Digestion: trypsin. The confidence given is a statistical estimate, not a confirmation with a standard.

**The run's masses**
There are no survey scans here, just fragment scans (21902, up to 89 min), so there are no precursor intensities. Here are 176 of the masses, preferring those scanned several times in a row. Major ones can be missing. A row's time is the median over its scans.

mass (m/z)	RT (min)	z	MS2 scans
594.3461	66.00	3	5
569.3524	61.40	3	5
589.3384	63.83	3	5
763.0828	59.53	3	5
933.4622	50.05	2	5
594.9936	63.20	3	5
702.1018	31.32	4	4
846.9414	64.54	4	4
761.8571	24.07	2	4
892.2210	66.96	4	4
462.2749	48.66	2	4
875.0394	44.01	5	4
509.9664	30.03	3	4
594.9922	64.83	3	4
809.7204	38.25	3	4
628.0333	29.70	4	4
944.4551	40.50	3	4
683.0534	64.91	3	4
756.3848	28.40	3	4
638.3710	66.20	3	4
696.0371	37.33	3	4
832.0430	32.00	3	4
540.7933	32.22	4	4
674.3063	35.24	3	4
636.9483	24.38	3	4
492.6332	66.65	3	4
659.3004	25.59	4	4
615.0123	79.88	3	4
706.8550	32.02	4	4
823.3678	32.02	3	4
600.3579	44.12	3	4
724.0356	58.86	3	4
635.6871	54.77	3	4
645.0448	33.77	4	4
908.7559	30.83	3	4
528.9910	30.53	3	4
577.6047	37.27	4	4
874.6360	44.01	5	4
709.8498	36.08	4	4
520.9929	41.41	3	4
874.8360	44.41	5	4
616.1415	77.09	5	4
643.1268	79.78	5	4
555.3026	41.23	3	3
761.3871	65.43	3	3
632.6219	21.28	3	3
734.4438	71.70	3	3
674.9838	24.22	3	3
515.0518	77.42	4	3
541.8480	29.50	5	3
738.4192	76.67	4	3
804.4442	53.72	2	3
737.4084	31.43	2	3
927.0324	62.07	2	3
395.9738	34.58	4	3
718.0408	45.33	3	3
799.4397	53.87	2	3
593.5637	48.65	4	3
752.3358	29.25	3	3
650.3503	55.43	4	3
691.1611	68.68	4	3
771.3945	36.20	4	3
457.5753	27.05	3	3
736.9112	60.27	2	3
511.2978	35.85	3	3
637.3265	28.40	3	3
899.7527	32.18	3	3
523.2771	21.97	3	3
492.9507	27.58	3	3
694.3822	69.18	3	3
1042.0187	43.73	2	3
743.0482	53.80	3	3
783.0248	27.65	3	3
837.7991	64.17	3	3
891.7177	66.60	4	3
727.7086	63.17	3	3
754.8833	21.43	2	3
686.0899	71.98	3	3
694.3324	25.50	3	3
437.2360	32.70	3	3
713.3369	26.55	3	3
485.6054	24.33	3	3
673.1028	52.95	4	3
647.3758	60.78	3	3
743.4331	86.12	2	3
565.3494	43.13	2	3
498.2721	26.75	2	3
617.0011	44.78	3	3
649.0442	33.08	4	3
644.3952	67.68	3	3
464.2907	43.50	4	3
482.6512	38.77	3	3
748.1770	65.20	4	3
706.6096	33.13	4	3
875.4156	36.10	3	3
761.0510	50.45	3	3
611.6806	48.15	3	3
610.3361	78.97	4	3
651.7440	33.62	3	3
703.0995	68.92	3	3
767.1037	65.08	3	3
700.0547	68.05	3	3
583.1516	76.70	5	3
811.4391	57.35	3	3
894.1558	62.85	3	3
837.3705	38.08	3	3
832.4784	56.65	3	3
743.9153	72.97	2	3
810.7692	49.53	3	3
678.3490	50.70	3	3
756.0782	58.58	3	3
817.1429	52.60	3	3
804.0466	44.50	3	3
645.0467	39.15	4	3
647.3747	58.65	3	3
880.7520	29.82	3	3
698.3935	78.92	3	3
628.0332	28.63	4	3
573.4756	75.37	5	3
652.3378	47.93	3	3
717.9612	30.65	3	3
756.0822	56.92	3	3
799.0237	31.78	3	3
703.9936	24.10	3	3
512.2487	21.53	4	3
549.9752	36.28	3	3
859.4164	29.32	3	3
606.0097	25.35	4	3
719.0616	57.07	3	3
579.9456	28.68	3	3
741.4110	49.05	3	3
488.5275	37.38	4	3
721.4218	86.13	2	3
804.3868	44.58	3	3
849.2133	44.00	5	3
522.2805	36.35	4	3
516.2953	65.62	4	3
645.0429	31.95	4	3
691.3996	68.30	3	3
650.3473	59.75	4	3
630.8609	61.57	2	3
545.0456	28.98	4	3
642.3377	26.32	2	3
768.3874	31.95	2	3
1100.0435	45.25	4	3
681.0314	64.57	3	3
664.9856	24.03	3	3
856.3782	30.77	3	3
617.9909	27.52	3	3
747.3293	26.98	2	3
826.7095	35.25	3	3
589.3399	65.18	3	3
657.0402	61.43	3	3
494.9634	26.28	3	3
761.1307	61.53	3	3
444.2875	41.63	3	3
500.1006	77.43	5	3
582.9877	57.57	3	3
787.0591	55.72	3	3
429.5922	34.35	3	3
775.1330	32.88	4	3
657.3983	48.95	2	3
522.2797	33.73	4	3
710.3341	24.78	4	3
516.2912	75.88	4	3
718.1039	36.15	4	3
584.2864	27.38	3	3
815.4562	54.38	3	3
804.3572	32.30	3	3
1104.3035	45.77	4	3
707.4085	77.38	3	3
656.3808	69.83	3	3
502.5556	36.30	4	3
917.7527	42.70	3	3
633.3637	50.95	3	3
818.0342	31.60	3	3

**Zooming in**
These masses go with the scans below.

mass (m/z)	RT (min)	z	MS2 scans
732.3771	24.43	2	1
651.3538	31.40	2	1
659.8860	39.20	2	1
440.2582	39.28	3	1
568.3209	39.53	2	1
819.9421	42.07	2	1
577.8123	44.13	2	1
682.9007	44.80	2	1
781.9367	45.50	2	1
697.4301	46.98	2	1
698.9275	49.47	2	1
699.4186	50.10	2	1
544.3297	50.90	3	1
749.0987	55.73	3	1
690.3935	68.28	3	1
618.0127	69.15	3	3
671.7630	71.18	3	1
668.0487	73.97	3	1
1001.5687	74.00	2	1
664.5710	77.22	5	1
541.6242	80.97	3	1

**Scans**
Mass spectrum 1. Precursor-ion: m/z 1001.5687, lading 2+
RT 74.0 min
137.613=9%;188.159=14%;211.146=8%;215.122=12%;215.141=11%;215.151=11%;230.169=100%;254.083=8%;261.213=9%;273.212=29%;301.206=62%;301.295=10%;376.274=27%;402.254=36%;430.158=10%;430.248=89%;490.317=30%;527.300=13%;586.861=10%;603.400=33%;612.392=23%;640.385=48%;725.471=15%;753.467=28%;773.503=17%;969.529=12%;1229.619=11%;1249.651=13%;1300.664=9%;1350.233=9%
Peptide call: [TMT6plex]-AEPLISEMEAVINK[TMT6plex] - confident
Interpreted peaks: 230.169 cleaved tag, 430.248 b2, 301.206 b1, 640.385 b4, 402.254 a2, 603.400 y3, 490.317 y2, 273.212 a1, 753.467 b5, 376.274 y1, 612.392 a4, 773.503 y5, 725.471 a5, 527.300 b3, 1249.651 y9, 1229.619 b9, 1300.664 b10

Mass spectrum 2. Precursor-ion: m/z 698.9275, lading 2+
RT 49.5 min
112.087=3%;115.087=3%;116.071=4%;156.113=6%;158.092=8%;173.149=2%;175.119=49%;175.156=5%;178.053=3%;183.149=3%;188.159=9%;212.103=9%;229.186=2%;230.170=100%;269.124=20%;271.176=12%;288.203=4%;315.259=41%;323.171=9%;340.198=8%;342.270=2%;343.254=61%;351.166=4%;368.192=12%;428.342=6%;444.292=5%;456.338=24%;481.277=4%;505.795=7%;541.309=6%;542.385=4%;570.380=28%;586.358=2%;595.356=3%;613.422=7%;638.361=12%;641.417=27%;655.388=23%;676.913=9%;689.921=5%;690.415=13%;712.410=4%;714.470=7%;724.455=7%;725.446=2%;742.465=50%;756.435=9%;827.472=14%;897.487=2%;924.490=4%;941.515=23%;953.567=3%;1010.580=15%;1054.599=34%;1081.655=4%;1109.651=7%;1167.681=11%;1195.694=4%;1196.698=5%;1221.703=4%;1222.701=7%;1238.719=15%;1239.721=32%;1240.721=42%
Peptide call: [TMT6plex]-LLNATPNGVIR - confident
Interpreted peaks: 230.170 cleaved tag, 343.254 b1, 742.465 b5, 175.119 y1, 315.259 a1, 1054.599 y10, 570.380 b3, 641.417 b4, 456.338 b2, 941.515 y9, 655.388 y6, 269.124 int PNG, 1010.580 b8, 827.472 y8, 690.415 precursor-NH3(2+), 368.192 int PNGV, 638.361 y6-NH3, 271.176 y2-NH3, 212.103 int PN, 756.435 y7, 158.092 y1-NH3, 714.470 a5, 1109.651 b9, 613.422 a4, 724.455 b5-H2O, 428.342 a2, 541.309 y5-NH3, 444.292 y4, 689.921 precursor-H2O(2+), 481.277 int PNGVI, 924.490 y9-NH3, 542.385 a3, 288.203 y2, 1081.655 a9, 112.087 imm(R-NH3), 953.567 b7

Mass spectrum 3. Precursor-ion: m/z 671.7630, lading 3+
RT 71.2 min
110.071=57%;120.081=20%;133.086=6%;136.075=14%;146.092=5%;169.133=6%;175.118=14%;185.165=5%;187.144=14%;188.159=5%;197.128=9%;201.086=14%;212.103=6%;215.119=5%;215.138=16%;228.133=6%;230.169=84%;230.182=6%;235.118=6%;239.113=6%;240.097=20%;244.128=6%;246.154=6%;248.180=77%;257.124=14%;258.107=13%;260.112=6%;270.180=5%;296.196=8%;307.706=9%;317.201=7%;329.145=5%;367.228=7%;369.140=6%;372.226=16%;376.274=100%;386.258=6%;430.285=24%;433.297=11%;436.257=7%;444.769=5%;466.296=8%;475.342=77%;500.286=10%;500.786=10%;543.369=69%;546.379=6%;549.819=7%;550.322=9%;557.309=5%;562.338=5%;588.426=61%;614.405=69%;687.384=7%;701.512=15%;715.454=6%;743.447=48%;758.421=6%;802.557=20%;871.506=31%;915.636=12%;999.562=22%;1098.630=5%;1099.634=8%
Peptide call: [TMT6plex]-SLIAEQQVITILVK[TMT6plex] - confident
Interpreted peaks: 376.274 y1, 230.169 cleaved tag, 475.342 y2, 543.369 b3, 614.405 b4, 588.426 y3, 743.447 b5, 871.506 b6, 430.285 b2, 999.562 b7, 240.097 int EQ-H2O, 802.557 y5, 215.138 int IT, 701.512 y4, 257.124 int QQ, 201.086 int AE, 187.144 int IT-CO, 258.107 int EQ, 915.636 y6, 197.128 int IT-H2O, 317.201 b1, 715.454 a5, 228.133 int QV, 329.145 int AEQ, 1098.630 b8

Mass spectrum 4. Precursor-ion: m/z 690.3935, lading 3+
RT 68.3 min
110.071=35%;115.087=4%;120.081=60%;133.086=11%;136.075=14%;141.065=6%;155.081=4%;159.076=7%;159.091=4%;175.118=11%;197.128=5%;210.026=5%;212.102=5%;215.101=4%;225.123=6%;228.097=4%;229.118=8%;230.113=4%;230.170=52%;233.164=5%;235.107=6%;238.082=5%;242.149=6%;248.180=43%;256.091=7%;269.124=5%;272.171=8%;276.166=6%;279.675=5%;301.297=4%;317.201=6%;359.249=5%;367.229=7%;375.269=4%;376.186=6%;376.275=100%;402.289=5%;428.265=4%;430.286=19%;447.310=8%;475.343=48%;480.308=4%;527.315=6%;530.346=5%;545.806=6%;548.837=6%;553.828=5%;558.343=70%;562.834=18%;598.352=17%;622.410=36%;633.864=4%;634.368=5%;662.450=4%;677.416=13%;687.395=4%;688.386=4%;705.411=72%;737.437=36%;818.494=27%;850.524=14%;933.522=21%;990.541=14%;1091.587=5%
Peptide call: [TMT6plex]-SLQFLDGTQLDFVK[TMT6plex] - confident
Interpreted peaks: 376.275 y1, 705.411 b4, 558.343 b3, 120.081 imm(F), 230.170 cleaved tag, 475.343 y2, 737.437 y4, 622.410 y3, 818.494 b5, 933.522 b6, 430.286 b2, 850.524 y5, 990.541 b7, 677.416 a4, 229.118 int LD, 159.076 int GT, 317.201 b1, 141.065 int GT-H2O, 376.186 int FLD, 242.149 int LQ, 212.102 int TQ-H2O, 1091.587 b8, 530.346 a3, 359.249 y1-NH3, 402.289 a2, 230.113 int TQ, 688.386 b4-NH3, 687.395 b4-H2O

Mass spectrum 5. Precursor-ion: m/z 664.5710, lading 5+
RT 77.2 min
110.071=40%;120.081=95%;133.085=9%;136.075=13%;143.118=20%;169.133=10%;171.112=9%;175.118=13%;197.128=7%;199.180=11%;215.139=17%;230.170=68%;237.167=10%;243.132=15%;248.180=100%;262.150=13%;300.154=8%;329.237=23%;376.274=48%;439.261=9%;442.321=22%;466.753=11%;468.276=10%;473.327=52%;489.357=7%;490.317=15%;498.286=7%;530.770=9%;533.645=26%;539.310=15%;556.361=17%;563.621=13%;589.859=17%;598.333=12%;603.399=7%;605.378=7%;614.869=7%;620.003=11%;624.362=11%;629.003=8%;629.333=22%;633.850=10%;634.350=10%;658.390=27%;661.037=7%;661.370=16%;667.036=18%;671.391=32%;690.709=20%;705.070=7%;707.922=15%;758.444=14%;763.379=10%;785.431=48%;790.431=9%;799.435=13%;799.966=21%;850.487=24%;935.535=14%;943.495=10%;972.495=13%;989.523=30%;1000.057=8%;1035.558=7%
Peptide call: unidentified

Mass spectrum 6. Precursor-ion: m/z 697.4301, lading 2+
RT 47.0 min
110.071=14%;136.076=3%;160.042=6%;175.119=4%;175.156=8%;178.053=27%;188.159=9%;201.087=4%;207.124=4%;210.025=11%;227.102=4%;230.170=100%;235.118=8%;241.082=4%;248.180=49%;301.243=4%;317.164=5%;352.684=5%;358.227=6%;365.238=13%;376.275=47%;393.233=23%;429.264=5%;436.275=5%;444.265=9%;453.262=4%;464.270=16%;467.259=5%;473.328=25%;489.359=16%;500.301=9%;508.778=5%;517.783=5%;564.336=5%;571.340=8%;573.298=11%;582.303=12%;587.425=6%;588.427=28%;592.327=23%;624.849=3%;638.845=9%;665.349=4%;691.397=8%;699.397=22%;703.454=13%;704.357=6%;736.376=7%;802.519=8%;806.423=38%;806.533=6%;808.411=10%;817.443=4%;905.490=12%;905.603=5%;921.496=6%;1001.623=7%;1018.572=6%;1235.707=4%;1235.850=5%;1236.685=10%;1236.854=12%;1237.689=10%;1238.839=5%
Peptide call: [TMT6plex]-YAQVDVIK[TMT6plex] - fairly confident
Interpreted peaks: 230.170 cleaved tag, 376.275 y1, 806.423 b5, 588.427 y3, 393.233 b1, 592.327 b3, 464.270 b2, 489.359 y2, 365.238 a1, 703.454 y4, 905.490 b6, 802.519 y5, 691.397 b4, 1001.623 y7, 1018.572 b7, 436.275 a2, 564.336 a3, 136.076 imm(Y)

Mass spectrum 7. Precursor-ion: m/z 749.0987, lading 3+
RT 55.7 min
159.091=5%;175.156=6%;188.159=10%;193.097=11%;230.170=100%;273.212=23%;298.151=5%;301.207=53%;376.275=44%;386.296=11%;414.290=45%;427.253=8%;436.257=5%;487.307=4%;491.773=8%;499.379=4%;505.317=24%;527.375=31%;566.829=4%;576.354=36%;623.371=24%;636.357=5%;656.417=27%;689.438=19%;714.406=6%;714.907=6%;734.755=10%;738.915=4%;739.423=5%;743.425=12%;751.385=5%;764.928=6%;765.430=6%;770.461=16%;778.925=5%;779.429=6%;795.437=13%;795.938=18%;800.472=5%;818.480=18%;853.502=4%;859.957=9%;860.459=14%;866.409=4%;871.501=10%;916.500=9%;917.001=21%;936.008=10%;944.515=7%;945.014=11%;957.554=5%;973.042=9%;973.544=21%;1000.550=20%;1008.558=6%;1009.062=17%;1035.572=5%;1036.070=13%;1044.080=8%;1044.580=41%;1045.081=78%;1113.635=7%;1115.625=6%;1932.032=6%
Peptide call: [TMT6plex]-ALLENTELSAREIAEK[TMT6plex] - confident
Interpreted peaks: 230.170 cleaved tag, 301.207 b1, 414.290 b2, 376.275 y1, 576.354 y3, 527.375 b3, 656.417 b4, 623.371 y9(2+), 505.317 y2, 273.212 a1, 1000.550 b7, 689.438 y4, 818.480 y5, 795.938 y12(2+) 13C, 770.461 b5, 860.459 y13(2+) 13C, 795.437 y12(2+), 743.425 precursor-NH3(3+), 386.296 a2, 871.501 b6, 859.957 y13(2+), 973.042 y15(2+), 916.500 y14(2+), 1113.635 b8, 714.907 b11(2+) 13C, 1115.625 y8-NH3, 779.429 b12(2+) 13C, 714.406 b11(2+), 800.472 y5-H2O, 778.925 b12(2+), 957.554 y6-NH3, 853.502 b6-H2O, 566.829 y8(2+), 499.379 a3, 487.307 y2-H2O

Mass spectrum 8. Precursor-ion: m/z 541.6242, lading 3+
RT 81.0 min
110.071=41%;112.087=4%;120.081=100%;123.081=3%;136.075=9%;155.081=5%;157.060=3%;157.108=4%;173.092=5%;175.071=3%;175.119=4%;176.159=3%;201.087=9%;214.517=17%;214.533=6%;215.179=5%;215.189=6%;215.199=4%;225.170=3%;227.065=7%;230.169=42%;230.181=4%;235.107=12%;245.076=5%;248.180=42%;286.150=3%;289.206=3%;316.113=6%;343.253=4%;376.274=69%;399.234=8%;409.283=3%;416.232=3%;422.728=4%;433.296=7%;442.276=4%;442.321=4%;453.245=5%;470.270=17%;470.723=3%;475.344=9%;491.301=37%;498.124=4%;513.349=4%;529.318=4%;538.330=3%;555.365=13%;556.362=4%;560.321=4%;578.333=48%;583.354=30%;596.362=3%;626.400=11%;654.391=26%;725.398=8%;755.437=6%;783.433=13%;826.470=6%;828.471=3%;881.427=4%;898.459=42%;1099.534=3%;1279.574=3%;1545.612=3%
Peptide call: RIEALAEDFSDK[TMT6plex] - confident
Interpreted peaks: 120.081 imm(F), 376.274 y1, 578.333 y3, 230.169 cleaved tag, 898.459 b8, 491.301 y2, 583.354 b5, 654.391 b6, 470.270 b4, 783.433 b7, 235.107 int FS, 626.400 a6, 201.087 int EA, 399.234 b3, 725.398 y4, 227.065 int ED-H2O, 755.437 a7, 316.113 int AED, 173.092 int EA-CO, 453.245 b4-NH3, 245.076 int ED, 560.321 y3-H2O, 881.427 b8-NH3, 112.087 imm(R-NH3), 442.276 a4

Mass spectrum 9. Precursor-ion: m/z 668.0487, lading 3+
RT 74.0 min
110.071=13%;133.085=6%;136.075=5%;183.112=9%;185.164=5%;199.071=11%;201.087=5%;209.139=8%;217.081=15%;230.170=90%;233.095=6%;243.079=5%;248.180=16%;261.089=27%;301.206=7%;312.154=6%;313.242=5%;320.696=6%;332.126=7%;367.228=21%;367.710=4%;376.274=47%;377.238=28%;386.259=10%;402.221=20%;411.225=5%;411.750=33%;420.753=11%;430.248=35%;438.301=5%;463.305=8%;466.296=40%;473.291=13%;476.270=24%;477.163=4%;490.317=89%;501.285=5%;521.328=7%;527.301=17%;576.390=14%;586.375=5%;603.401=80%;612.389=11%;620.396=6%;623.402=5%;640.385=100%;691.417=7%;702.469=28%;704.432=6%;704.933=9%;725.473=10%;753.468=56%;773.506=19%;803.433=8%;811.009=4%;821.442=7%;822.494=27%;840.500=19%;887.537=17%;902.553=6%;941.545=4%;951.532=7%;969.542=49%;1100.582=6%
Same neutral mass as scan 1, at another charge and at about the same time. Shared peaks include scan 1's b2, b3, b4, b5, y1, y2, y3 and y5.
Peptide call: [TMT6plex]-AEPLISEMEAVINK[TMT6plex] - confident
Interpreted peaks: 640.385 b4, 230.170 cleaved tag, 490.317 y2, 603.401 y3, 753.468 b5, 969.542 b7, 376.274 y1, 430.248 b2, 702.469 y4, 822.494 b6-H2O, 261.089 int EM, 840.500 b6, 773.506 y5, 527.301 b3, 217.081 int SE, 473.291 y2-NH3, 199.071 int SE-H2O, 612.389 a4, 725.473 a5, 332.126 int MEA, 951.532 b7-H2O, 301.206 b1, 233.095 int EM-CO, 902.553 y6, 1100.582 b8, 243.079 int EM-H2O, 201.087 int EA, 586.375 y3-NH3, 941.545 a7, 477.163 int SEME
Apparently also in the isolation window: [TMT6plex]-HVPGGGSVQIVYK[TMT6plex]PVDLSK[TMT6plex], charge 4, m/z 667.65; its peaks: 463.305 y2, 466.296 b2, 576.390 y3, 691.417 y4, 821.442 b7, 887.537 y6

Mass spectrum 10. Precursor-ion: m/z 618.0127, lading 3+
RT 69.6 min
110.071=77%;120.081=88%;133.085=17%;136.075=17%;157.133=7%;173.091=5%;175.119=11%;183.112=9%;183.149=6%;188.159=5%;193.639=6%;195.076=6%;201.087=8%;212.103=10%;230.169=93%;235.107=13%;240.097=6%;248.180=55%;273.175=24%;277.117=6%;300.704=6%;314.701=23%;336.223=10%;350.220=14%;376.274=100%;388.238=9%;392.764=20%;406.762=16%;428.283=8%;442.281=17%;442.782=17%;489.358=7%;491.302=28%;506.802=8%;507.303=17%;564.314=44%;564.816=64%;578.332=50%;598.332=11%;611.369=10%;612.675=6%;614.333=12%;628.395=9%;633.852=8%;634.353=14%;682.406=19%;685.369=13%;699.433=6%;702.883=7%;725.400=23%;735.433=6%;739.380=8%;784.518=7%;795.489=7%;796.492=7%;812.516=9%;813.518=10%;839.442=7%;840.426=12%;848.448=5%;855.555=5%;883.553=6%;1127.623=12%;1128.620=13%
Against scan 8, the neutral mass is about 229.17 Da heavier. Recurring here: scan 8's y1, y2, y3 and y4. Moved by the same mass: scan 8's b3 to 628.395, b4 to 699.433, b5 to 812.516, b6 to 883.553, b8 to 1127.623.
Peptide call: [TMT6plex]-RIEALAEDFSDK[TMT6plex] - confident
Interpreted peaks: 376.274 y1, 230.169 cleaved tag, 120.081 imm(F), 578.332 y3, 564.314 b8(2+), 491.302 y2, 725.400 y4, 314.701 b3(2+), 682.406 b4-NH3, 442.782 b6(2+) 13C, 442.281 b6(2+), 406.762 b5(2+), 350.220 b4(2+), 235.107 int FS, 1128.620 b8 13C, 840.426 y5, 1127.623 b8, 611.369 b3-NH3, 812.516 b5, 628.395 b3, 506.802 b7(2+), 201.087 int EA, 784.518 a5, 796.492 b5-NH3 13C, 795.489 b5-NH3, 883.553 b6, 193.639 b1(2+), 699.433 b4, 855.555 a6, 173.091 int EA-CO

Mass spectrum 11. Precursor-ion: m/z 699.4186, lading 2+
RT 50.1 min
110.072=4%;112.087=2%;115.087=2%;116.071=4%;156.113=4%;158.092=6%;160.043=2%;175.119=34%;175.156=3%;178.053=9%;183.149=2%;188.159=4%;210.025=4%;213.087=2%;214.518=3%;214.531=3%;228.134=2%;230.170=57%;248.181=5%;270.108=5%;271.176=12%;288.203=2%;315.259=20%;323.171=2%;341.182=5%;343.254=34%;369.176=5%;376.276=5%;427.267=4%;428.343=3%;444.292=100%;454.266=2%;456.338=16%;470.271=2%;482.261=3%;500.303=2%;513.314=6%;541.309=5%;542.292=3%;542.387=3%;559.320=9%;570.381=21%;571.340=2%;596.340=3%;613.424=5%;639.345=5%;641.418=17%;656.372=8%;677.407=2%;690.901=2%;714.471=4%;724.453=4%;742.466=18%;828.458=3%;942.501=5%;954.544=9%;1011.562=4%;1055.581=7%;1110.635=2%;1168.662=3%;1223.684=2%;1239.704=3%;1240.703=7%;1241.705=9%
Against scan 2, this peptide measures about 0.98 Da heavier. Shared peaks include scan 2's b1, b2, b3, b4, b5, y1, y2 and y4. Shifted by that mass: that scan's b7 to 954.544, b8 to 1011.562, b9 to 1110.635, y6 to 656.372, y8 to 828.458.
Peptide call: [TMT6plex]-LLNATPN[Deamidated]GVIR - confident
Interpreted peaks: 444.292 y4, 230.170 cleaved tag, 175.119 y1, 343.254 b1, 570.381 b3, 315.259 a1, 742.466 b5, 641.418 b4, 456.338 b2, 271.176 y2-NH3, 559.320 y5, 954.544 b7, 656.372 y6, 1055.581 y10, 158.092 y1-NH3, 942.501 y9, 639.345 y6-NH3, 613.424 a4, 369.176 int PN[Deamidated]GV, 270.108 int PN[Deamidated]G, 427.267 y4-NH3, 1011.562 b8, 714.471 a5, 724.453 b5-H2O, 828.458 y8, 428.343 a2, 542.292 y5-NH3, 542.387 a3, 482.261 int PN[Deamidated]GVI, 112.087 imm(R-NH3), 1110.635 b9, 213.087 int PN[Deamidated], 690.901 precursor-NH3(2+), 288.203 y2, 228.134 int LN

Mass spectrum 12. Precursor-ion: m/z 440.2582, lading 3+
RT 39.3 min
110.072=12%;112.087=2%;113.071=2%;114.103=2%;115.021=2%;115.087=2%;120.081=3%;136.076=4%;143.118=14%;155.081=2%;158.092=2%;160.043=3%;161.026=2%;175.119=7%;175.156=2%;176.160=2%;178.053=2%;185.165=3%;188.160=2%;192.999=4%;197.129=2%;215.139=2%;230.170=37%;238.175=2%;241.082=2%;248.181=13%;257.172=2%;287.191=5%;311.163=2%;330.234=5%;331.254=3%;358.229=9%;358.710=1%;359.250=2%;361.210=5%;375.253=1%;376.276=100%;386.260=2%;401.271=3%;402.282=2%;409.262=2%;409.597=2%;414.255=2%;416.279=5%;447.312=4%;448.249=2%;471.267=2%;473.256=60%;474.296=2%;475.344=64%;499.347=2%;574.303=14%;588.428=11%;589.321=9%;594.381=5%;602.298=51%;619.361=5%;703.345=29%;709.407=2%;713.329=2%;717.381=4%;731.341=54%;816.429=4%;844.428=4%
Peptide call: [TMT6plex]-GADEELVK[TMT6plex] - confident
Interpreted peaks: 376.276 y1, 475.344 y2, 473.256 b3, 731.341 b5, 602.298 b4, 230.170 cleaved tag, 703.345 a5, 574.303 a4, 588.428 y3, 358.229 b2, 287.191 b1, 330.234 a2, 844.428 b6, 816.429 a6, 238.175 y2(2+), 713.329 b5-H2O, 359.250 y1-NH3

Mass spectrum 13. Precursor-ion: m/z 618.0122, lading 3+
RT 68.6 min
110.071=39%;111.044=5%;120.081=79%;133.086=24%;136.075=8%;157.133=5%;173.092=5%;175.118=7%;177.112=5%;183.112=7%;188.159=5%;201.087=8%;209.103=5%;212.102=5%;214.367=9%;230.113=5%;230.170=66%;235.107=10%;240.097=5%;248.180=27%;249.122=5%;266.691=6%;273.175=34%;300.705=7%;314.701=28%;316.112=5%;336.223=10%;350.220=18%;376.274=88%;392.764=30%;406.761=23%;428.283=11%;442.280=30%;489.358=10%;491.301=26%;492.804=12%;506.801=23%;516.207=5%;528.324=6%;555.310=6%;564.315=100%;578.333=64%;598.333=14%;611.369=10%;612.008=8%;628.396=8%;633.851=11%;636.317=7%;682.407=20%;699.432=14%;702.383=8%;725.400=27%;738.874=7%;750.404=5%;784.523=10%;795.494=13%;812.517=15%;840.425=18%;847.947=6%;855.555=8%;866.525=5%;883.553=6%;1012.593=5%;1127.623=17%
The same precursor as scan 10. Shared peaks include scan 10's b7(2+), b8, b8(2+), y1, y2, y3, y4 and y5.
Peptide call: [TMT6plex]-RIEALAEDFSDK[TMT6plex] - confident
Interpreted peaks: 564.315 b8(2+), 376.274 y1, 120.081 imm(F), 230.170 cleaved tag, 578.333 y3, 442.280 b6(2+), 314.701 b3(2+), 725.400 y4, 491.301 y2, 406.761 b5(2+), 506.801 b7(2+), 682.407 b4-NH3, 840.425 y5, 350.220 b4(2+), 1127.623 b8, 812.517 b5, 699.432 b4, 795.494 b5-NH3, 611.369 b3-NH3, 235.107 int FS, 784.523 a5, 628.396 b3, 855.555 a6, 612.008 precursor-H2O(3+), 201.087 int EA, 738.874 b11(2+), 555.310 b8-H2O(2+), 883.553 b6, 316.112 int AED, 866.525 b6-NH3, 1012.593 b7, 173.092 int EA-CO

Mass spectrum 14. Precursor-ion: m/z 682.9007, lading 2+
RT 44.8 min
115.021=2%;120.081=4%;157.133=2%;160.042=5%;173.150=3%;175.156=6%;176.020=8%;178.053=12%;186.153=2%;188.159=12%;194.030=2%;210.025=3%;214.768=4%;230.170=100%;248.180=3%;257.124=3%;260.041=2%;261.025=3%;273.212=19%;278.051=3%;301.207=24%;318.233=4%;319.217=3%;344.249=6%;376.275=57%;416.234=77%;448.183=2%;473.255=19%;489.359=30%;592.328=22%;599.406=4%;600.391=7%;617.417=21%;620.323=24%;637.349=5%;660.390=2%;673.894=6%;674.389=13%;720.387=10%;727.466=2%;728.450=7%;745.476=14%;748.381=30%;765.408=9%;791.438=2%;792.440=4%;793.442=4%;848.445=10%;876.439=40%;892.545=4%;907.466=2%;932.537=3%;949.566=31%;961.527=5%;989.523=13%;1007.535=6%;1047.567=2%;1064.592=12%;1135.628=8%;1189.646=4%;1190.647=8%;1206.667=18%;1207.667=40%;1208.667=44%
Peptide call: [TMT6plex]-ADGFQQLK[TMT6plex] - confident
Interpreted peaks: 230.170 cleaved tag, 416.234 b2, 376.275 y1, 876.439 b6, 949.566 y6, 489.359 y2, 748.381 b5, 301.207 b1, 620.323 b4, 592.328 a4, 617.417 y3, 473.255 b3, 273.212 a1, 745.476 y4, 989.523 b7, 674.389 precursor-NH3(2+), 1064.592 y7, 848.445 a6, 720.387 a5, 600.391 y3-NH3, 728.450 y4-NH3, 673.894 precursor-H2O(2+), 961.527 a7, 120.081 imm(F), 892.545 y5, 599.406 y3-H2O, 257.124 int QQ, 932.537 y6-NH3, 727.466 y4-H2O, 1047.567 y7-NH3, 448.183 int DGFQ

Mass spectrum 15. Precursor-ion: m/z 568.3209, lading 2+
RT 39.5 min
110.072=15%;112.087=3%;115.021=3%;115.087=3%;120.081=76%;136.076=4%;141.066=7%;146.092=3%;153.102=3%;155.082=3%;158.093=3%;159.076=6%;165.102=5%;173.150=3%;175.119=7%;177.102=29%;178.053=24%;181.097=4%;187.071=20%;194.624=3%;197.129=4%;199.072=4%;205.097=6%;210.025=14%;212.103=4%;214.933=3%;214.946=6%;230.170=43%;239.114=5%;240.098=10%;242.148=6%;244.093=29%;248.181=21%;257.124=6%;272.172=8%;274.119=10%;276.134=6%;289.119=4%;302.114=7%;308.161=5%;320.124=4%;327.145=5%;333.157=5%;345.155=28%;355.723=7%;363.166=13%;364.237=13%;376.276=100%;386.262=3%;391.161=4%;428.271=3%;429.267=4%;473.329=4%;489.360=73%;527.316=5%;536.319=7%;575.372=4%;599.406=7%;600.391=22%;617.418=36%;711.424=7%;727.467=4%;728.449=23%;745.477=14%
Against scan 14, the neutral mass is about 229.16 Da lighter. Shared peaks include scan 14's y1, y2, y3 and y4. Shifted by that mass: scan 14's b2 to 187.071, b3 to 244.093, b4 to 391.161.
Peptide call: ADGFQQLK[TMT6plex] - confident
Interpreted peaks: 376.276 y1, 120.081 imm(F), 489.360 y2, 230.170 cleaved tag, 617.418 y3, 177.102 int GF-CO, 244.093 b3, 728.449 y4-NH3, 600.391 y3-NH3, 187.071 b2, 745.477 y4, 363.166 a4, 599.406 y3-H2O, 257.124 int QQ, 205.097 int GF, 276.134 int FQ, 242.148 int QL, 159.076 a2, 333.157 int GFQ, 391.161 b4, 727.467 y4-H2O, 320.124 int DGF

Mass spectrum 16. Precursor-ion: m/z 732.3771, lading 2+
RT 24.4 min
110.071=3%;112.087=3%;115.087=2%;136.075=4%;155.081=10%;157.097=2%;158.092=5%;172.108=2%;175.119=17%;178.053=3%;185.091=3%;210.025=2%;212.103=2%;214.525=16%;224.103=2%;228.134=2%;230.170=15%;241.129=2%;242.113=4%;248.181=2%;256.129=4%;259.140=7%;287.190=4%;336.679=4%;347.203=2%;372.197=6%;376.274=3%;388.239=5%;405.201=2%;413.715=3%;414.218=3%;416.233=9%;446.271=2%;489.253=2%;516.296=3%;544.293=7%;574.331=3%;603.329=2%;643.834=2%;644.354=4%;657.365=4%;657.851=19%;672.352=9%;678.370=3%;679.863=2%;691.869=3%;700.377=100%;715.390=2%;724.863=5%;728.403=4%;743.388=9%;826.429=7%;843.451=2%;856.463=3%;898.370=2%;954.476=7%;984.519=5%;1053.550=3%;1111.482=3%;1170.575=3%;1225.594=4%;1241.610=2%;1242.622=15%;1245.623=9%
Peptide call: [TMT6plex]-GEQQAM[Oxidation]QVATR - confident
Interpreted peaks: 700.377 precursor-CH4SO(2+), 175.119 y1, 230.170 cleaved tag, 743.388 b5, 416.233 b2, 672.352 b4, 826.429 b6-CH4SO, 259.140 y2-NH3, 544.293 b3, 158.092 y1-NH3, 388.239 a2, 984.519 y9-CH4SO, 287.190 b1, 728.403 y7-CH4SO, 657.365 y6-CH4SO, 644.354 a4, 1053.550 b8-CH4SO, 516.296 a3, 856.463 y8-CH4SO, 112.087 imm(R-NH3), 574.331 y5, 1170.575 b9-H2O, 347.203 y3, 715.390 a5, 446.271 y4

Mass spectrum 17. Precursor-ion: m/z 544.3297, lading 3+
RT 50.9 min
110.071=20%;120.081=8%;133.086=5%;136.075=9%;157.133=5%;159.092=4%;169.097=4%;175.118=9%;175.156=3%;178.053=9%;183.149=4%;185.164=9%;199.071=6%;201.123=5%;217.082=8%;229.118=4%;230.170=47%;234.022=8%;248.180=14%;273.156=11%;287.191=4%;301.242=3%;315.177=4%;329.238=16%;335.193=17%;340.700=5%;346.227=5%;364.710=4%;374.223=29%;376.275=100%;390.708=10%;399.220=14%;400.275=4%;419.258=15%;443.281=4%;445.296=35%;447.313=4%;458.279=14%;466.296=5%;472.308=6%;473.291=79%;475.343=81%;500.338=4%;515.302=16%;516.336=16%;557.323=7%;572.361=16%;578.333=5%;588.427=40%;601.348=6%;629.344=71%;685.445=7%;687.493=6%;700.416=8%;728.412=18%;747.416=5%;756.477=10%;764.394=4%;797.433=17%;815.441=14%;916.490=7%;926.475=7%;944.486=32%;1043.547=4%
Peptide call: [TMT6plex]-VEGNVSEVLVK[TMT6plex] - confident
Interpreted peaks: 376.275 y1, 475.343 y2, 629.344 b4, 230.170 cleaved tag, 588.427 y3, 944.486 b7, 728.412 b5, 797.433 b6-H2O, 329.238 b1, 515.302 b3, 815.441 b6, 458.279 b2, 217.082 int SE, 700.416 a5, 926.475 b7-H2O, 916.490 a7, 601.348 a4, 687.493 y4, 199.071 int SE-H2O, 201.123 int EV-CO, 229.118 int EV, 1043.547 b8, 443.281 y6-H2O(2+), 301.242 a1

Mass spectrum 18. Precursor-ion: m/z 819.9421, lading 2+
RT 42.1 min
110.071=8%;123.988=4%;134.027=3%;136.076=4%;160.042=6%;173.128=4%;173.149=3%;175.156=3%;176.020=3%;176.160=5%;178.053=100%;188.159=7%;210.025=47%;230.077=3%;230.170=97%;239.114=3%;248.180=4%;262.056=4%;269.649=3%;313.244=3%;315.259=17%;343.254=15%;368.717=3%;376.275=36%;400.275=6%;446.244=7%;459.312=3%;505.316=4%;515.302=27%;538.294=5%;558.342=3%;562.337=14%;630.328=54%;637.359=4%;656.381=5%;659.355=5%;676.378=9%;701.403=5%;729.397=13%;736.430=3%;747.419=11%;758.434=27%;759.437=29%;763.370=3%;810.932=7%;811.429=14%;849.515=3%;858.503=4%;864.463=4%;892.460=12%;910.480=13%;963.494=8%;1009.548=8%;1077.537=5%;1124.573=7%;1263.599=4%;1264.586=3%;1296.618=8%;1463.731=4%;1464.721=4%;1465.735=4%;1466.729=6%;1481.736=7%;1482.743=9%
Peptide call: [TMT6plex]-IGDDVYANGEK[TMT6plex] - confident
Interpreted peaks: 230.170 cleaved tag, 630.328 b4, 376.275 y1, 515.302 b3, 315.259 a1, 343.254 b1, 811.429 precursor-NH3(2+), 562.337 y3, 910.480 y6, 729.397 b5, 892.460 b6, 747.419 y5, 676.378 y4, 1009.548 y7, 963.494 b7, 1296.618 y10, 1124.573 y8, 810.932 precursor-H2O(2+), 400.275 b2, 1077.537 b8, 659.355 y4-NH3, 701.403 a5, 505.316 y2, 864.463 a6, 1263.599 b10, 136.076 imm(Y)

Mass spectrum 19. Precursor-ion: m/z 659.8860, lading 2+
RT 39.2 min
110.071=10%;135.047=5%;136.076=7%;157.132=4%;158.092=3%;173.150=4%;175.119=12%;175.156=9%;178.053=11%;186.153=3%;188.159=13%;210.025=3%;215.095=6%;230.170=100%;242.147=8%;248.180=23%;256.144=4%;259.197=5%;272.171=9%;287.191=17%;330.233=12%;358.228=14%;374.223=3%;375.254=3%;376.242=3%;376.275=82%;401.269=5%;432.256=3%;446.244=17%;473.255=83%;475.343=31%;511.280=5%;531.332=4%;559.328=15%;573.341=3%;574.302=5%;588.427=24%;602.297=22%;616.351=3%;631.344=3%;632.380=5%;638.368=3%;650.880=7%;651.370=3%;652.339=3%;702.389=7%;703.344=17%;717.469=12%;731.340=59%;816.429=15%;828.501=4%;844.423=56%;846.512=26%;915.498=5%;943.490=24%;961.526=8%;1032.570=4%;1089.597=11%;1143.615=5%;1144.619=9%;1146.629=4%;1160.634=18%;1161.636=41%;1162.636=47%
Same neutral mass as scan 12, in a different charge state and at about the same time. The peaks in common include scan 12's b2, b3, b4, b5, b6, y1, y2 and y3.
Peptide call: [TMT6plex]-GADEELVK[TMT6plex] - confident
Interpreted peaks: 230.170 cleaved tag, 473.255 b3, 376.275 y1, 731.340 b5, 844.423 b6, 475.343 y2, 846.512 y5, 943.490 b7, 588.427 y3, 602.297 b4, 703.344 a5, 287.191 b1, 816.429 a6, 358.228 b2, 717.469 y4, 330.233 a2, 650.880 precursor-H2O(2+), 574.302 a4, 259.197 a1, 915.498 a7, 1032.570 y7, 828.501 y5-H2O, 651.370 precursor-NH3(2+)

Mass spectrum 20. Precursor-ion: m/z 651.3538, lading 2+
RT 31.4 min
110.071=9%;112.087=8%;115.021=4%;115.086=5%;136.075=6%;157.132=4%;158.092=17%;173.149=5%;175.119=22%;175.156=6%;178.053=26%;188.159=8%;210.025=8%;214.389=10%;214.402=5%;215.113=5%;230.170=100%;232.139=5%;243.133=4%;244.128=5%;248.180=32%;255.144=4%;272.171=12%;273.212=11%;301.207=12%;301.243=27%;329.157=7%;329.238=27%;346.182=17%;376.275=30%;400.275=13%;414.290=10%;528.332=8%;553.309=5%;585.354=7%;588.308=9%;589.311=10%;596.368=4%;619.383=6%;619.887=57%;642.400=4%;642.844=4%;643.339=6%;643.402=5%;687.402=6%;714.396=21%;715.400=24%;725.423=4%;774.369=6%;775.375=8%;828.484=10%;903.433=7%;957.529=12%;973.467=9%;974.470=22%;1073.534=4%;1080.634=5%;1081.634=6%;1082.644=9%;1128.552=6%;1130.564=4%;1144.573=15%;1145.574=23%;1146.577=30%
Peptide call: [TMT6plex]-VAQGELENGR - confident
Interpreted peaks: 230.170 cleaved tag, 301.243 a1, 329.238 b1, 175.119 y1, 714.396 b5, 346.182 y3, 158.092 y1-NH3, 400.275 b2, 588.308 y5, 973.467 y9, 112.087 imm(R-NH3), 528.332 b3, 585.354 b4, 329.157 y3-NH3, 774.369 y7, 232.139 y2, 215.113 y2-NH3, 642.844 precursor-NH3(2+)

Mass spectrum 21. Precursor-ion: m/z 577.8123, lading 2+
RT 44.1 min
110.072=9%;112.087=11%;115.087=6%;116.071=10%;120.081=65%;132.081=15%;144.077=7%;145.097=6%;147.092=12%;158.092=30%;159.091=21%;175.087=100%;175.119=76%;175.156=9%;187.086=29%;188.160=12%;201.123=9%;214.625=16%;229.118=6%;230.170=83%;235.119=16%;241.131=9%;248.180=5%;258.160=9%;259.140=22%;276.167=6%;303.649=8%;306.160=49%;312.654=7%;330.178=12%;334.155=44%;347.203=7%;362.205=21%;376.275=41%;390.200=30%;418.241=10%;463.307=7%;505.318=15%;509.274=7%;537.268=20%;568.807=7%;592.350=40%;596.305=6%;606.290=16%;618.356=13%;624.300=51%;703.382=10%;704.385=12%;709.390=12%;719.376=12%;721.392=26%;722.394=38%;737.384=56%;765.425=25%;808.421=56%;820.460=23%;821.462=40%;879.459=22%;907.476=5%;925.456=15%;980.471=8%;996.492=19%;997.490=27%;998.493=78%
Peptide call: [TMT6plex]-C[Carbamidomethyl]FSLAATR - confident
Interpreted peaks: 230.170 cleaved tag, 175.119 y1, 120.081 imm(F), 737.384 b4, 808.421 b5, 624.300 b3, 390.200 b1, 158.092 y1-NH3, 765.425 y7, 879.459 b6, 259.140 y2-NH3, 362.205 a1, 537.268 b2, 606.290 b3-H2O, 618.356 y6, 719.376 b4-H2O, 709.390 a4, 330.178 y3-NH3, 112.087 imm(R-NH3), 418.241 y4, 509.274 a2, 568.807 precursor-H2O(2+), 347.203 y3, 276.167 y2, 596.305 a3

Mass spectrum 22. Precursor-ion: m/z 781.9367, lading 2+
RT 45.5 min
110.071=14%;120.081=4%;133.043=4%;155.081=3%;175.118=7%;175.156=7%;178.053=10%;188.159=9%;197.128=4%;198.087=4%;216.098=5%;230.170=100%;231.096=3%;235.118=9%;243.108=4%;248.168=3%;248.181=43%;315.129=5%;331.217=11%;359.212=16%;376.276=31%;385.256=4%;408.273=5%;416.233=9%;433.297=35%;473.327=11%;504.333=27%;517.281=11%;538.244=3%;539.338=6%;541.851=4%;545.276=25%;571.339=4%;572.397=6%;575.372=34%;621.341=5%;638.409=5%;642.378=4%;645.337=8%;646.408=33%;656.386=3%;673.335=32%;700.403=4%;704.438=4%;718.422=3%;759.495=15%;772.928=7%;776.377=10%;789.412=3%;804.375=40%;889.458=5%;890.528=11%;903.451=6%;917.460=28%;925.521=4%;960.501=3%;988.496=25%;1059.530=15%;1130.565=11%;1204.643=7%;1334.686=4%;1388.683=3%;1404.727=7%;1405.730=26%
Peptide call: [TMT6plex]-EGEQMLAAAGK[TMT6plex] - confident
Interpreted peaks: 230.170 cleaved tag, 804.375 b5, 433.297 y2, 575.372 y4, 646.408 y5, 673.335 b4, 376.276 y1, 917.460 b6, 504.333 y3, 988.496 b7, 545.276 b3, 359.212 b1, 759.495 y6, 1059.530 b8, 517.281 a3, 890.528 y7, 1130.565 b9, 331.217 a1, 776.377 a5, 416.233 b2, 645.337 a4, 772.928 precursor-H2O(2+), 315.129 int GEQ, 889.458 a6, 960.501 a7

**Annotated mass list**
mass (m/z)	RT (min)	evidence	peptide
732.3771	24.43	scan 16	[TMT6plex]-GEQQAM[Oxidation]QVATR
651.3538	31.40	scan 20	[TMT6plex]-VAQGELENGR
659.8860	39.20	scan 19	[TMT6plex]-GADEELVK[TMT6plex]
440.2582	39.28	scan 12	[TMT6plex]-GADEELVK[TMT6plex]
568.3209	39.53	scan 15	ADGFQQLK[TMT6plex]
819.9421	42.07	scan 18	[TMT6plex]-IGDDVYANGEK[TMT6plex]
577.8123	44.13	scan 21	[TMT6plex]-C[Carbamidomethyl]FSLAATR
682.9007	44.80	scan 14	[TMT6plex]-ADGFQQLK[TMT6plex]
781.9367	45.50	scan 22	[TMT6plex]-EGEQMLAAAGK[TMT6plex]
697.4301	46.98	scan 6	[TMT6plex]-YAQVDVIK[TMT6plex]
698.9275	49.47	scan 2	[TMT6plex]-LLNATPNGVIR
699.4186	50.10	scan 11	[TMT6plex]-LLNATPN[Deamidated]GVIR
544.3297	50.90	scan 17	[TMT6plex]-VEGNVSEVLVK[TMT6plex]
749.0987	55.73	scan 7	[TMT6plex]-ALLENTELSAREIAEK[TMT6plex]
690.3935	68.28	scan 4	[TMT6plex]-SLQFLDGTQLDFVK[TMT6plex]
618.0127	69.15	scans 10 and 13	[TMT6plex]-RIEALAEDFSDK[TMT6plex]
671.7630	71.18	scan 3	[TMT6plex]-SLIAEQQVITILVK[TMT6plex]
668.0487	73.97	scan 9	[TMT6plex]-AEPLISEMEAVINK[TMT6plex]
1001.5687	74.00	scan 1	[TMT6plex]-AEPLISEMEAVINK[TMT6plex]
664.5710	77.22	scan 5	no label
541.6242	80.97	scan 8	RIEALAEDFSDK[TMT6plex]